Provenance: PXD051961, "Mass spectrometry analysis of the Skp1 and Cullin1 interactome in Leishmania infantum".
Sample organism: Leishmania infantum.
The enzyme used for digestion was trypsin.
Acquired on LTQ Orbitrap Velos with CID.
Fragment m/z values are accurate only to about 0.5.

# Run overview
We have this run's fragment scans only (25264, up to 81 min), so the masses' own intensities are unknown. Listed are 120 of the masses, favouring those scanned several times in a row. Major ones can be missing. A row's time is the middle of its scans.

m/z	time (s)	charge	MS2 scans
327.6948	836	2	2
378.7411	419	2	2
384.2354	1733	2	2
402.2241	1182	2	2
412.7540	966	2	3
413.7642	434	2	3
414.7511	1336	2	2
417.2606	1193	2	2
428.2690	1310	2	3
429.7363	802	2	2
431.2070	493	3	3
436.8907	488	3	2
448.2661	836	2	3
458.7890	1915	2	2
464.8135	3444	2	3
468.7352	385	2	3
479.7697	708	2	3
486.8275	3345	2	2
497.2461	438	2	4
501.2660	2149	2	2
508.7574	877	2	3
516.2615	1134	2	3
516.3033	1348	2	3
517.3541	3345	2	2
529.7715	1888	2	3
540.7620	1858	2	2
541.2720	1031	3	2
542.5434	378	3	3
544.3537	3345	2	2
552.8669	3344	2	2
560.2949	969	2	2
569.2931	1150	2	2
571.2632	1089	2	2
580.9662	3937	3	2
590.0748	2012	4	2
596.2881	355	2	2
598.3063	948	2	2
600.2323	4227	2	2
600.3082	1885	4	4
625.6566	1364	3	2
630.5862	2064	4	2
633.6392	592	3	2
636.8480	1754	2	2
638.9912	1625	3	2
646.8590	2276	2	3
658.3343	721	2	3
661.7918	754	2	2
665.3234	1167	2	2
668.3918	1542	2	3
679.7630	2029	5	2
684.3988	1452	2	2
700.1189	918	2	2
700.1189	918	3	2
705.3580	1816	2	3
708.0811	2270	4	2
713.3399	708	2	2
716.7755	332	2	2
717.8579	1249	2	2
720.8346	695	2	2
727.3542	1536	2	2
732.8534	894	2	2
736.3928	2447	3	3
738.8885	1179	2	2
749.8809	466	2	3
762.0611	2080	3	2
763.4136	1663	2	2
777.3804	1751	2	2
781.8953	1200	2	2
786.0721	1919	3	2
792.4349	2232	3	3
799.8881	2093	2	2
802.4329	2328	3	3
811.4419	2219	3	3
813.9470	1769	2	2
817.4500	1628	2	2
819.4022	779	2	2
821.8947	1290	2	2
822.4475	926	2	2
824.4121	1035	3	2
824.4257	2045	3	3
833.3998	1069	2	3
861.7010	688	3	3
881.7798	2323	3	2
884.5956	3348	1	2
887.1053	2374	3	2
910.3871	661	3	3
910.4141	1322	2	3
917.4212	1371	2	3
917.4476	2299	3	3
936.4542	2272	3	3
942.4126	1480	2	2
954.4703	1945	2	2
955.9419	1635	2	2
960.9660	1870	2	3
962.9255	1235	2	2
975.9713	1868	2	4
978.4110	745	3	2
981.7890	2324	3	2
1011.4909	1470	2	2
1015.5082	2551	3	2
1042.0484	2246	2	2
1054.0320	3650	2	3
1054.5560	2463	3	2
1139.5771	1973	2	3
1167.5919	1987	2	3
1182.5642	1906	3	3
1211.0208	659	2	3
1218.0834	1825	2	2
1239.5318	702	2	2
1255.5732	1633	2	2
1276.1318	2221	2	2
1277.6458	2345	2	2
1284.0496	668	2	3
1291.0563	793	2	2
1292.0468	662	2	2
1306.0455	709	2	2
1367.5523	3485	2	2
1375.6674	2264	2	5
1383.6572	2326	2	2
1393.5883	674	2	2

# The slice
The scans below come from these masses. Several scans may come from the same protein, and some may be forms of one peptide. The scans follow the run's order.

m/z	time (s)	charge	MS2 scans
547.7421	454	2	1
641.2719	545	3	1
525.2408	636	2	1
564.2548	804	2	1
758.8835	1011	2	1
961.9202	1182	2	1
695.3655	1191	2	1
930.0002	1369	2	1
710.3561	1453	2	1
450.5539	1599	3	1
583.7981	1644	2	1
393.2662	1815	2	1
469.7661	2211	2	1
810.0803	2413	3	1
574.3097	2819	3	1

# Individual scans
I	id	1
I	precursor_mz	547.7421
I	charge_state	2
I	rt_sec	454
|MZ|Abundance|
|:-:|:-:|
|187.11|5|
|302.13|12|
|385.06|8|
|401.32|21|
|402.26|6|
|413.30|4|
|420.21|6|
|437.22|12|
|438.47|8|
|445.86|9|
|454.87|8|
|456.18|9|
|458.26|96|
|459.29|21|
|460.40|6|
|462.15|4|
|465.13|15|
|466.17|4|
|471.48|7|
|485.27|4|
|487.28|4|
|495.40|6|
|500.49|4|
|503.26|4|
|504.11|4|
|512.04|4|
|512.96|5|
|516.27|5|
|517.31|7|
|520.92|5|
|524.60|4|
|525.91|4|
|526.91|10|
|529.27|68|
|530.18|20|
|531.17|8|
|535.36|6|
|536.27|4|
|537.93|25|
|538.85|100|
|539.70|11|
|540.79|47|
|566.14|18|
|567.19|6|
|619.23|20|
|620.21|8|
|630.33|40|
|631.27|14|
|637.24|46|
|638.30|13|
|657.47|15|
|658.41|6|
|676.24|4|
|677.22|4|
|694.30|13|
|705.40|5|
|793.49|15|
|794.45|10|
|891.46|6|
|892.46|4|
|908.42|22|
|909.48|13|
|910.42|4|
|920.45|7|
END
Identified fragments:
ion	m/z
y3	401.32
y4	458.26
y5	529.27
y6	630.33
y7	793.49
y8	908.42
y8(2+)	454.87
b2	187.11
b3	302.13
b4	465.13
b5	566.14
b6	637.24
b7	694.30
b9	920.45
y8-17	891.46
y8-18(2+)	445.86
b6-18	619.23
b7-18	676.24
a4	437.22
p-18(2+)	538.85
y3 13C	402.26
y4 13C	459.29
b4 13C	466.17
y5 13C	530.18
b5 13C	567.19
b6-18 13C	620.21
y6 13C	631.27
b6 13C	638.30
y7 13C	794.45
y8 13C	909.48
Hits:
* GEDYTAGPER - 99%
From: 50S_ribosomal_protein_L17_-_putative (LINF_160006700, A0A6L0X5C7)

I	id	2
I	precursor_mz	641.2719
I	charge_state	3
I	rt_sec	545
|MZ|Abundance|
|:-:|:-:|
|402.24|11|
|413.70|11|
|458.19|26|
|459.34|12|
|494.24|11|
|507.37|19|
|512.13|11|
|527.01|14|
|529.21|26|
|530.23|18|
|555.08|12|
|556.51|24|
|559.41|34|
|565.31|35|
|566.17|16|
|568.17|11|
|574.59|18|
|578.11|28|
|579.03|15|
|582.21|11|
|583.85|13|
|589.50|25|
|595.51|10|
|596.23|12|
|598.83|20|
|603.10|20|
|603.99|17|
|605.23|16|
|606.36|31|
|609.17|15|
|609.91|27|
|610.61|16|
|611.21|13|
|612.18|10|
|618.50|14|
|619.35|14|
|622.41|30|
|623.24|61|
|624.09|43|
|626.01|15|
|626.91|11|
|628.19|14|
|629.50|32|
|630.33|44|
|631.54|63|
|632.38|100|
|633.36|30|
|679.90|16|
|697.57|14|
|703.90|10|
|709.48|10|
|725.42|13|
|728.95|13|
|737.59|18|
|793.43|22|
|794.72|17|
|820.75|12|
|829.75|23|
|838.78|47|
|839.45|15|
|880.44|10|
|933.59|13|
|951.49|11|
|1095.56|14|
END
Relative to scan 1, this peptide measures about 827.32 Da heavier. Shared peaks include that scan's y4, y5, y6 and y7.
Identified fragments:
ion	m/z
y4	458.19
y5	529.21
y6	630.33
y7	793.43
y13(2+)	737.59
y15(2+)	838.78
y15(3+)	559.41
b10(2+)	565.31
b12(2+)	697.57
Hits:
* DMSDNHKGEDYTAGPER - 99%
From: 50S_ribosomal_protein_L17_-_putative (LINF_160006700, A0A6L0X5C7)

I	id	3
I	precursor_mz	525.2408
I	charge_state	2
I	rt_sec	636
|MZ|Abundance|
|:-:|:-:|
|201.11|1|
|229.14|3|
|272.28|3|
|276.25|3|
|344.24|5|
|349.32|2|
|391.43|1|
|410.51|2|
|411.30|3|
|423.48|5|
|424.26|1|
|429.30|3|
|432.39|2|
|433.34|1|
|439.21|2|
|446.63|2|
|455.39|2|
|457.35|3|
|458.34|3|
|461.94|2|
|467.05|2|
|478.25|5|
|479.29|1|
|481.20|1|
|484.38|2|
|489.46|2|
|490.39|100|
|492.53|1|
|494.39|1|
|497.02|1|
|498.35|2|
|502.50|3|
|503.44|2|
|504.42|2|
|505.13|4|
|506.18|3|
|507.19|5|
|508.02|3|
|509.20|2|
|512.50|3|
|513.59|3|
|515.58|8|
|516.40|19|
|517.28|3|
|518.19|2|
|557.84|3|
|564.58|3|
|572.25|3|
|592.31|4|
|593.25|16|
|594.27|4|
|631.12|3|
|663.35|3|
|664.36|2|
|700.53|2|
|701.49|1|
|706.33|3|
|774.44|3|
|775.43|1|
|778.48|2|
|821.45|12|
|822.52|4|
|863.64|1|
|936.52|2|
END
Identified fragments:
ion	m/z
y2	276.25
y4	478.25
y5	593.25
y6	706.33
y7	821.45
y7(2+)	411.30
y8	936.52
b2	229.14
b3	344.24
b4	457.35
b5	572.25
b7	774.44
a4	429.30
p-18(2+)	516.40
y4 13C	479.29
y5 13C	594.27
b7 13C	775.43
y7 13C	822.52
Hits:
* LDDLDSDTR - 99%
From: Nuclear migration protein nudC (LINF_140009900, A0A6L0WQ96)

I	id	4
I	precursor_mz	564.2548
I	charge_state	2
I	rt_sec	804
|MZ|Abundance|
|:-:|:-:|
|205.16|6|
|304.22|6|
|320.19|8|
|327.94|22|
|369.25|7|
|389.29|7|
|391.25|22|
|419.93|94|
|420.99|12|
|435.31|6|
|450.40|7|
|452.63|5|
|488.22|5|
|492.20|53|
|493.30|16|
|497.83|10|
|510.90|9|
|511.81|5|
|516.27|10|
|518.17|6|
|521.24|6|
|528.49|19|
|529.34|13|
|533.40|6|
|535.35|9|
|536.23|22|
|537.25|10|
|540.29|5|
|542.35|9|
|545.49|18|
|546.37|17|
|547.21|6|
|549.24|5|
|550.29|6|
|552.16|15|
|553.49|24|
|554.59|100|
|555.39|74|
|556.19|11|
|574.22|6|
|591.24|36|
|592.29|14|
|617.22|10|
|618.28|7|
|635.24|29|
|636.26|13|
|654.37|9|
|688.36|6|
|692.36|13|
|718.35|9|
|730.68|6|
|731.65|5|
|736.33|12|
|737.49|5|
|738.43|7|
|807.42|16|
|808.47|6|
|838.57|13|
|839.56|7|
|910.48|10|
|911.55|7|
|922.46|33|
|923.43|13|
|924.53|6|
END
Identified fragments:
ion	m/z
y2	304.22
y3	391.25
y4	492.20
y5	591.24
y6	692.36
y7	807.42
y8	922.46
y9(2+)	535.35
b2	205.16
b3	320.19
b4	435.31
b5	536.23
b6	635.24
b7	736.33
y5-17	574.22
b5-18	518.17
b6-18	617.22
b7-18	718.35
p-18(2+)	554.59
y4 13C	493.30
b5 13C	537.25
y5 13C	592.29
b6 13C	636.26
b7 13C	737.49
y7 13C	808.47
y8 13C	923.43
Hits:
* GFDDTVTSER picked at isotope +1 - 99%
From: Polyadenylate-binding protein (PABP2, A4IBV3)

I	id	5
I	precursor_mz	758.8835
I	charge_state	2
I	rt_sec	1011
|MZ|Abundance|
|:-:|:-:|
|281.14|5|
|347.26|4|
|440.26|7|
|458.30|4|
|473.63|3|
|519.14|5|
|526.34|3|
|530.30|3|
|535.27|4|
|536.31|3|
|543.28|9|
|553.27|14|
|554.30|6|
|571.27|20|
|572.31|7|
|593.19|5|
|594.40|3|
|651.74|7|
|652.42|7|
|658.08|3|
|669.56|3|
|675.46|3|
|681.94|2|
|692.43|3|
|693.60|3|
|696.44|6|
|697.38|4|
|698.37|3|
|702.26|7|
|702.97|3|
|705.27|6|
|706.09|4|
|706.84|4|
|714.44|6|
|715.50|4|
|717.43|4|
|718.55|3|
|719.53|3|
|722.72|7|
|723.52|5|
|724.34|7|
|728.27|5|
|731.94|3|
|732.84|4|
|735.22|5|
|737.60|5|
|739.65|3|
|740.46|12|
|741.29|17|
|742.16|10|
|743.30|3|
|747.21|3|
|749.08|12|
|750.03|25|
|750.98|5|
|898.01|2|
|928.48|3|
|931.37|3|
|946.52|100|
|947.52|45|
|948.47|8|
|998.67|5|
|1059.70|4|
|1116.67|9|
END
Identified fragments:
ion	m/z
y3	347.26
y7	675.46
y10	946.52
y11	1059.70
y12	1116.67
b5	458.30
b6	571.27
b11	998.67
y10-18	928.48
b5-18	440.26
b6-18	553.27
b8-18	737.60
a6	543.28
p-18(2+)	750.03
b6-18 13C	554.30
b6 13C	572.31
y10 13C	947.52
Hits:
* ITGEGLPSSGVGDATR - 99%
From: Heat_shock_protein-like_protein_-_putative (LINF_320025300, A0A6L0XN85)

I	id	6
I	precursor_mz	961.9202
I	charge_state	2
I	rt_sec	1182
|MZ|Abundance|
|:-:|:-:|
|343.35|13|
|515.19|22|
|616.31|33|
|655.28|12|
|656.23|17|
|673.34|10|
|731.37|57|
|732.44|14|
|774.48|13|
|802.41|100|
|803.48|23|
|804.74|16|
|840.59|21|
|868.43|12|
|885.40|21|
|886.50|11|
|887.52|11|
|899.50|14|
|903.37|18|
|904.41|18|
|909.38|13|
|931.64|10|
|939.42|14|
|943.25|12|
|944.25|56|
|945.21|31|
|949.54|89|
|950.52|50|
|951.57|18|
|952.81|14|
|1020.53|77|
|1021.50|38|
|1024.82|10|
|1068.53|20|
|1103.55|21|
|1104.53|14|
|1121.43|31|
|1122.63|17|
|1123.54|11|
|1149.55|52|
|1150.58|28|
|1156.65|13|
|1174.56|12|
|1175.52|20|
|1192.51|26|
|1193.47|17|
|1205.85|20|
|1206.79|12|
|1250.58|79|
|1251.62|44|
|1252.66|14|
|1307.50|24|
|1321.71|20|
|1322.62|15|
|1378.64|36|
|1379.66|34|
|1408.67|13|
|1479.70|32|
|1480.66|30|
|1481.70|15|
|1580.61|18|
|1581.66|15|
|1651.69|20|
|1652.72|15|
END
Identified fragments:
ion	m/z
y3	343.35
y5	515.19
y6	616.31
y7	731.37
y8	802.41
y9	949.54
y10	1020.53
y11	1149.55
y12	1250.58
y13	1321.71
y14	1378.64
y15	1479.70
y17(2+)	840.59
b7	673.34
b8	774.48
b9	903.37
b11	1121.43
b12	1192.51
b13	1307.50
b14	1408.67
b16	1580.61
b17	1651.69
b7-18	655.28
b7-17	656.23
b9-18	885.40
b11-18	1103.55
b12-18	1174.56
b12-17	1175.52
y7 13C	732.44
y8 13C	803.48
b9-18 13C	886.50
y9 13C	950.52
y10 13C	1021.50
b11-18 13C	1104.53
b11 13C	1122.63
y11 13C	1150.58
b12 13C	1193.47
y12 13C	1251.62
y13 13C	1322.62
y14 13C	1379.66
y15 13C	1480.66
b16 13C	1581.66
b17 13C	1652.72
Hits:
* NEAETGATEAFADTGDAPR - 99%
From: Nuclear migration protein nudC (LINF_140009900, A0A6L0WQ96)

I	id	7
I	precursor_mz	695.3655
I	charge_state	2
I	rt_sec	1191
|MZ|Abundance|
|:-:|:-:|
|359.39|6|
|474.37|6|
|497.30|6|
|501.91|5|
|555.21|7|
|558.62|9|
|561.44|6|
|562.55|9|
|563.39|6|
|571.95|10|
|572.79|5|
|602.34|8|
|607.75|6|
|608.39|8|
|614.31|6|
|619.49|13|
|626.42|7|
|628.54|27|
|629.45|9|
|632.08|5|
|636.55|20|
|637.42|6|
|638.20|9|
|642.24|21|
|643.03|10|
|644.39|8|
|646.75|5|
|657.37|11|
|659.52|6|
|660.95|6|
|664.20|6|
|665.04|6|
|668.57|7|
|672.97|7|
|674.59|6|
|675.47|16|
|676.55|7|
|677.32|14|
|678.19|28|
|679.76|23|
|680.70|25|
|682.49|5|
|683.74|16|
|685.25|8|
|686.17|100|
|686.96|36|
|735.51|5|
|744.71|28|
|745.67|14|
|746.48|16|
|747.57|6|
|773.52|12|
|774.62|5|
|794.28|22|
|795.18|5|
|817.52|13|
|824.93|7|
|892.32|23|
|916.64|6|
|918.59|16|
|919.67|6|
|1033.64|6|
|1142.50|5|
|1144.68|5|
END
Identified fragments:
ion	m/z
y4	474.37
y5	561.44
y6	675.47
y7	746.48
y8	817.52
y9	918.59
y12(2+)	602.34
b7	644.39
b10	916.64
b12	1144.68
y6-18	657.37
b7-18	626.42
p-18(2+)	686.17
y6 13C	676.55
y7 13C	747.57
y9 13C	919.67
Hits:
* SVTALTAANSDLAR - 90%
From: Hypothetical_protein_-_conserved (LINF_170005000, A0A6L0X6U2)

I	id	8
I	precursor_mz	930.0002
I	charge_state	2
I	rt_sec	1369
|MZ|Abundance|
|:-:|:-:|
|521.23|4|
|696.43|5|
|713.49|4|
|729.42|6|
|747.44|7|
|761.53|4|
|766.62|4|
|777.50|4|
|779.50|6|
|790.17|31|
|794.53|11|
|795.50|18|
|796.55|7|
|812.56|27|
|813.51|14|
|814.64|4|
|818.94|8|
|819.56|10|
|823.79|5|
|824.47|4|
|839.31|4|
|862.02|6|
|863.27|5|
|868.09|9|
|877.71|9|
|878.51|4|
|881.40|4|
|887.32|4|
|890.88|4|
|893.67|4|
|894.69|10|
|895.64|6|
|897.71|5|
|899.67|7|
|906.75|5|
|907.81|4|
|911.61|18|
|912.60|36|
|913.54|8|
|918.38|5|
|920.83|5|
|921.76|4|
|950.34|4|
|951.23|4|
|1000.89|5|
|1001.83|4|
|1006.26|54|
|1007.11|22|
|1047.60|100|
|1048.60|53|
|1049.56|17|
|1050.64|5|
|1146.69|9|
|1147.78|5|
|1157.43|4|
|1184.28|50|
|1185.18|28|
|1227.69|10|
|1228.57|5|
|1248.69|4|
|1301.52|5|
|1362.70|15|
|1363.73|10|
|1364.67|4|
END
Identified fragments:
ion	m/z
y5	521.23
y11	1047.60
y12	1146.69
y14	1362.70
b7	713.49
b8	812.56
b7-17	696.43
b8-18	794.53
b8-17	795.50
b8-17 13C	796.55
b8 13C	813.51
y11 13C	1048.60
y12 13C	1147.78
y14 13C	1363.73
Hits:
* IVANVDTVPASSLATTSGR - 90%
From: Hypothetical_protein_-_conserved (LINF_170005000, A0A6L0X6U2)

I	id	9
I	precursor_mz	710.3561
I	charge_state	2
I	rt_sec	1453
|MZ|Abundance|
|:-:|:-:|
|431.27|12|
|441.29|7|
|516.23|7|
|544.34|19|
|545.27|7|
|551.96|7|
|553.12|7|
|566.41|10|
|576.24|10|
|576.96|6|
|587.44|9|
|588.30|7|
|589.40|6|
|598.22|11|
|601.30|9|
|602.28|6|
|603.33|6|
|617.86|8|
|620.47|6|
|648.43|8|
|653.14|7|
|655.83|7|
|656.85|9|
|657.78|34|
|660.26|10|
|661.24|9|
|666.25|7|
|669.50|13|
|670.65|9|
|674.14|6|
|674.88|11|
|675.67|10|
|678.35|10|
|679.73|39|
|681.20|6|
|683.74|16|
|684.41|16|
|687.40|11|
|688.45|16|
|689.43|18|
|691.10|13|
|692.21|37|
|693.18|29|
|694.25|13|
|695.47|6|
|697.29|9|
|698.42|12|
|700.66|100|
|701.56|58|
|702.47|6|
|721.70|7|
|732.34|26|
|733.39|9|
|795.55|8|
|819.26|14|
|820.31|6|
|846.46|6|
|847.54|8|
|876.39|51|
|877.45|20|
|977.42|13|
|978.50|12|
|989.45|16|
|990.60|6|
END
Identified fragments:
ion	m/z
y6	732.34
y7	819.26
y8	876.39
y9	989.45
y10(2+)	551.96
y11(2+)	587.44
b4	431.27
b5	544.34
b6	601.30
b7	688.45
b5 13C	545.27
y6 13C	733.39
y7 13C	820.31
y8 13C	877.45
y9 13C	990.60
Hits:
* FVALLGSPNADC(cam)R - 99%
From: Importin subunit alpha (LINF_300016800, A0A6L0XJH5)

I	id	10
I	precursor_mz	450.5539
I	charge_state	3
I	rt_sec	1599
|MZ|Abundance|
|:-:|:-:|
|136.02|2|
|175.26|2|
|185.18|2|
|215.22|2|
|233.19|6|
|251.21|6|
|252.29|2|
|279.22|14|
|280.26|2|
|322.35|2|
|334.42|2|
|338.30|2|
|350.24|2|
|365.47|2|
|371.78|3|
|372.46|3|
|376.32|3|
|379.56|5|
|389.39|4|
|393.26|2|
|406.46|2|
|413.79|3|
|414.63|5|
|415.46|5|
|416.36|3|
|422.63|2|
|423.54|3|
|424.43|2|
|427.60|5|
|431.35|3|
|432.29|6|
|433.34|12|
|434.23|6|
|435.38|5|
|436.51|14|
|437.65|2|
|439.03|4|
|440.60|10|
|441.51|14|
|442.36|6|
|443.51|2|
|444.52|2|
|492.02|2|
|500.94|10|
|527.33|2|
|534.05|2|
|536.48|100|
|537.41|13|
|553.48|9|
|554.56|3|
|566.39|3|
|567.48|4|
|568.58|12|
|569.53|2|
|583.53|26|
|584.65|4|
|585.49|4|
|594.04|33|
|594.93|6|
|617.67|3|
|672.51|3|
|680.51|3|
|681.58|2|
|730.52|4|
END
Identified fragments:
ion	m/z
y1	175.26
y6(2+)	371.78
y7(2+)	436.51
y8(2+)	500.94
y9(2+)	536.48
y10(2+)	594.04
b2	279.22
b3	350.24
Hits:
* YDAEEVAHFLR - 99%
From: Hypothetical_protein (LINF_330005100, A0A6L0XNU8)

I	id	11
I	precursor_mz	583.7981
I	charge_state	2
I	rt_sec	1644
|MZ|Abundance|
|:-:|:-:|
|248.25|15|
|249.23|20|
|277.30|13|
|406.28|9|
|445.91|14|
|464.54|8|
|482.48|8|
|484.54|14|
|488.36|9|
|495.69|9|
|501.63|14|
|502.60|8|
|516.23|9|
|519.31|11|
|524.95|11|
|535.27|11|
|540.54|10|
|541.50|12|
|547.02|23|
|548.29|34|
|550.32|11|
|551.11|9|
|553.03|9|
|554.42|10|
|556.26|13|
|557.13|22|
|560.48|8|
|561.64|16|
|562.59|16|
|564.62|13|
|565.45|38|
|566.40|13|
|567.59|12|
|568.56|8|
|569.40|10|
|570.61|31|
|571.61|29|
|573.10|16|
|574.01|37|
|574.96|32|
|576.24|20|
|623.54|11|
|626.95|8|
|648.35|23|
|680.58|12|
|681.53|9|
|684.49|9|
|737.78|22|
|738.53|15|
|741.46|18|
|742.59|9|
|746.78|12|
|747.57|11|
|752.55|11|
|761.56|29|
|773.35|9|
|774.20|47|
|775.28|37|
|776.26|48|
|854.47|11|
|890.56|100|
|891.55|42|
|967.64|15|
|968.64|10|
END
Identified fragments:
ion	m/z
y4	488.36
y5	648.35
y6	761.56
y7	890.56
y7(2+)	445.91
b2	277.30
b3	406.28
b4	519.31
a2	249.23
y7 13C	891.55
Hits:
* YLELC(cam)ELAR - 98%
From: Thioesterase-like_superfamily /Thioesterase_superfamily_-_putative (LINF_260024700, A0A6L0XG16)

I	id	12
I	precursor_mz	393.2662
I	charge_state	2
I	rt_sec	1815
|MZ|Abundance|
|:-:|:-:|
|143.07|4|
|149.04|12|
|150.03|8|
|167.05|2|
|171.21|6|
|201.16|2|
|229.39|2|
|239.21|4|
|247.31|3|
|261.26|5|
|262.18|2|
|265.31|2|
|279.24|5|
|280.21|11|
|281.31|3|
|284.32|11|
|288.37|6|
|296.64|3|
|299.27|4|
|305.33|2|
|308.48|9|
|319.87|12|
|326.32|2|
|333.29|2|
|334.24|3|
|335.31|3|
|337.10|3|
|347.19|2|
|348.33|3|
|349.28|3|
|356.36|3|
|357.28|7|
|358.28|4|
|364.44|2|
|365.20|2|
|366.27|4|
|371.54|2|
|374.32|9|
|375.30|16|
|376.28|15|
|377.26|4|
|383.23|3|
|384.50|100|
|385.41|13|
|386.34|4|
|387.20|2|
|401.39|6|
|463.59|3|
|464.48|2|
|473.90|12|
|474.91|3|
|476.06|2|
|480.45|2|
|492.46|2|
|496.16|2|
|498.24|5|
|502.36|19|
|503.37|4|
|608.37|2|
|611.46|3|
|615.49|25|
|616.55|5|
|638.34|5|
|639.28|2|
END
Identified fragments:
ion	m/z
y2	288.37
y3	401.39
y4	502.36
y5	615.49
y5(2+)	308.48
b2	171.21
b3	284.32
b6	611.46
b5-18	480.45
p-18(2+)	384.50
y4 13C	503.37
y5 13C	616.55
Hits:
* GLLTLLR - 95%
From: ADP-ribosylation factor-like protein 3 (LINJ_29_0950, A4I4E4)

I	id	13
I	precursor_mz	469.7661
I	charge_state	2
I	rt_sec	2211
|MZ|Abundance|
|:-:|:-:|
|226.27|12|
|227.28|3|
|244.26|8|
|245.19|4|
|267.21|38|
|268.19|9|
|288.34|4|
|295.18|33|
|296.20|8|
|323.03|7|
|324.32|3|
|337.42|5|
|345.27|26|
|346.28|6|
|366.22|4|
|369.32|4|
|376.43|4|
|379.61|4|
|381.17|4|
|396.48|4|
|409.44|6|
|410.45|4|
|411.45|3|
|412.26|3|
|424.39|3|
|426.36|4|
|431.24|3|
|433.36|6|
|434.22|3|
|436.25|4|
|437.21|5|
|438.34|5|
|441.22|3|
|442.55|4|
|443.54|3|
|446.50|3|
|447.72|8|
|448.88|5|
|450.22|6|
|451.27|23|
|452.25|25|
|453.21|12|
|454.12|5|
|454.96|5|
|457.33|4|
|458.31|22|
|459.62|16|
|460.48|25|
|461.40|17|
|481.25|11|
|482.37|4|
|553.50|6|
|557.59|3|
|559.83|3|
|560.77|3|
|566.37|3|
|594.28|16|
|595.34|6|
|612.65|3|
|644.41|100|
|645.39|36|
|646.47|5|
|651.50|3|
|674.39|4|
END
Identified fragments:
ion	m/z
y3	345.27
y4	458.31
y5	644.41
b2	295.18
b3	481.25
b4	594.28
a2	267.21
b3 13C	482.37
b4 13C	595.34
y5 13C	645.39
Hits:
* FFWLGLR - 95%
From: Thioesterase-like_superfamily /Thioesterase_superfamily_-_putative (LINF_260024700, A0A6L0XG16)

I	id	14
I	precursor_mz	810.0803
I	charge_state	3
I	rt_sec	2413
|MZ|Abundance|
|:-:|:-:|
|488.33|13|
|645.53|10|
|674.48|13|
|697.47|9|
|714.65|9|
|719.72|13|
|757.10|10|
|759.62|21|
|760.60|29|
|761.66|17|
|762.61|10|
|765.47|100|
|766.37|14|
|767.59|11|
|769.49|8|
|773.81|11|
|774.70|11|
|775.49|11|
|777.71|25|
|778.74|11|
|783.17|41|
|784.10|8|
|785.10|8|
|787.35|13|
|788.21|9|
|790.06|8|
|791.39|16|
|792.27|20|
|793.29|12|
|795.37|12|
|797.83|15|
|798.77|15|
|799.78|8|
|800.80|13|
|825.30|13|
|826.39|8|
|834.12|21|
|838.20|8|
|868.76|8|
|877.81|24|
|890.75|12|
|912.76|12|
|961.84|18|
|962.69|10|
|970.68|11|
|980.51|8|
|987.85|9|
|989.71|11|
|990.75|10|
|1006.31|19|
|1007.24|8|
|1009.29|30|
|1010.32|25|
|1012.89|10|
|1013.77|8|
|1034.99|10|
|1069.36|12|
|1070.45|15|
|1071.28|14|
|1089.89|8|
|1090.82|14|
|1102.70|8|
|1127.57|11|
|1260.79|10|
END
Identified fragments:
ion	m/z
y4	488.33
y6	674.48
y9	989.71
y10	1102.70
b15(2+)	834.12
b16(2+)	877.81
b18(2+)	970.68
b19(2+)	1006.31
b16-18(2+)	868.76
b14(2+) or y15-18(2+)	777.71
Hits:
* TTLNC(cam)EHVLADALDLSSVAELR picked at isotope +1 - 70%
From: Thioesterase-like_superfamily /Thioesterase_superfamily_-_putative (LINF_260024700, A0A6L0XG16), if the peptide is right

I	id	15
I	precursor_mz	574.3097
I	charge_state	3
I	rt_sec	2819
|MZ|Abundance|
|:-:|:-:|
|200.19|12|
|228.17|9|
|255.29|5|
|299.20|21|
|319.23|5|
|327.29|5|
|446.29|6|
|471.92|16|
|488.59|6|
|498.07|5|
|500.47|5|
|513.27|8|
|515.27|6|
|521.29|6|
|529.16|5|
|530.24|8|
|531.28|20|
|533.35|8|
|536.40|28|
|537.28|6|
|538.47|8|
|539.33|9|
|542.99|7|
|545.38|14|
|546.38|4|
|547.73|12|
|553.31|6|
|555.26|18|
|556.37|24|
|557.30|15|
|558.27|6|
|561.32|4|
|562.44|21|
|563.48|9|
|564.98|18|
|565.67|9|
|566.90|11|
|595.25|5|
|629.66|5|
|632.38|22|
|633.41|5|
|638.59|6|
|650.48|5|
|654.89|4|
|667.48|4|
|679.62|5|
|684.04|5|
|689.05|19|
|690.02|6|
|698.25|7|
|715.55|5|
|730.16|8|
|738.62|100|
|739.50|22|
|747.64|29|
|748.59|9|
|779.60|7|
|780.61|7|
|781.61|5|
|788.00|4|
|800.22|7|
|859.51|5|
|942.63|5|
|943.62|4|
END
Identified fragments:
ion	m/z
y4	446.29
y6	632.38
y14(2+)	747.64
b2	228.17
b3	327.29
b9	942.63
b9(2+)	471.92
b10(2+)	545.38
b15(2+)	788.00
y13-18(2+)	689.05
y14-18(2+)	738.62
b10-18(2+)	536.40
a2	200.19
a3	299.20
Hits:
* NIVESLANTFVSGLEK - 99%
From: NAD-specific glutamate dehydrogenase (LINF_150018300, A0A6L0X3U7)

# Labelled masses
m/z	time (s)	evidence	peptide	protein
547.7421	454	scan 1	GEDYTAGPER	50S_ribosomal_protein_L17_-_putative (A0A6L0X5C7)
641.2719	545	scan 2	DMSDNHKGEDYTAGPER	50S_ribosomal_protein_L17_-_putative (A0A6L0X5C7)
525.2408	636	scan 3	LDDLDSDTR	Nuclear migration protein nudC (A0A6L0WQ96)
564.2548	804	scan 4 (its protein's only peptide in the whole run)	GFDDTVTSER picked at isotope +1	PABP2 (rests on one peptide)
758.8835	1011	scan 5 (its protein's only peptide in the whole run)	ITGEGLPSSGVGDATR	Heat_shock_protein-like_protein_-_putative (A0A6L0XN85) (rests on one peptide)
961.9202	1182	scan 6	NEAETGATEAFADTGDAPR	Nuclear migration protein nudC (A0A6L0WQ96)
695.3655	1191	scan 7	SVTALTAANSDLAR	Hypothetical_protein_-_conserved (A0A6L0X6U2)
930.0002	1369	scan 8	IVANVDTVPASSLATTSGR	Hypothetical_protein_-_conserved (A0A6L0X6U2)
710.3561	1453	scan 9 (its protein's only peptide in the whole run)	FVALLGSPNADC(cam)R	Importin subunit alpha (A0A6L0XJH5) (rests on one peptide)
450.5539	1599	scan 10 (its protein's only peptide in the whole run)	YDAEEVAHFLR	Hypothetical_protein (A0A6L0XNU8) (rests on one peptide)
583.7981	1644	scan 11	YLELC(cam)ELAR	Thioesterase-like_superfamily /Thioesterase_superfamily_-_putative (A0A6L0XG16)
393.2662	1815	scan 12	GLLTLLR	ADP-ribosylation factor-like protein 3 (A4I4E4)
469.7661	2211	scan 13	FFWLGLR	Thioesterase-like_superfamily /Thioesterase_superfamily_-_putative (A0A6L0XG16)
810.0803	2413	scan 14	TTLNC(cam)EHVLADALDLSSVAELR picked at isotope +1 (uncertain)	Thioesterase-like_superfamily /Thioesterase_superfamily_-_putative (A0A6L0XG16), if the peptide is right
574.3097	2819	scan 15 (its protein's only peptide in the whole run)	NIVESLANTFVSGLEK	NAD-specific glutamate dehydrogenase (A0A6L0X3U7) (rests on one peptide)

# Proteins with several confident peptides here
- Scans 1 and 2: 2 peptides of 50S_ribosomal_protein_L17_-_putative (LINF_160006700, A0A6L0X5C7). These scans cover residues 169-185 of its 305 residues.
- Scans 3 and 6: 2 peptides of Nuclear migration protein nudC (LINF_140009900, A0A6L0WQ96). These scans cover residues 131-149 and 267-275 of its 322 residues.
- Scans 7 and 8: 2 peptides of Hypothetical_protein_-_conserved (LINF_170005000, A0A6L0X6U2). These scans cover residues 410-423 and 506-524 of its 774 residues.
- Scans 11 and 13: 2 peptides of Thioesterase-like_superfamily /Thioesterase_superfamily_-_putative (LINF_260024700, A0A6L0XG16). These scans cover residues 12-18 and 110-118 of its 341 residues. Scan 14 may belong here too.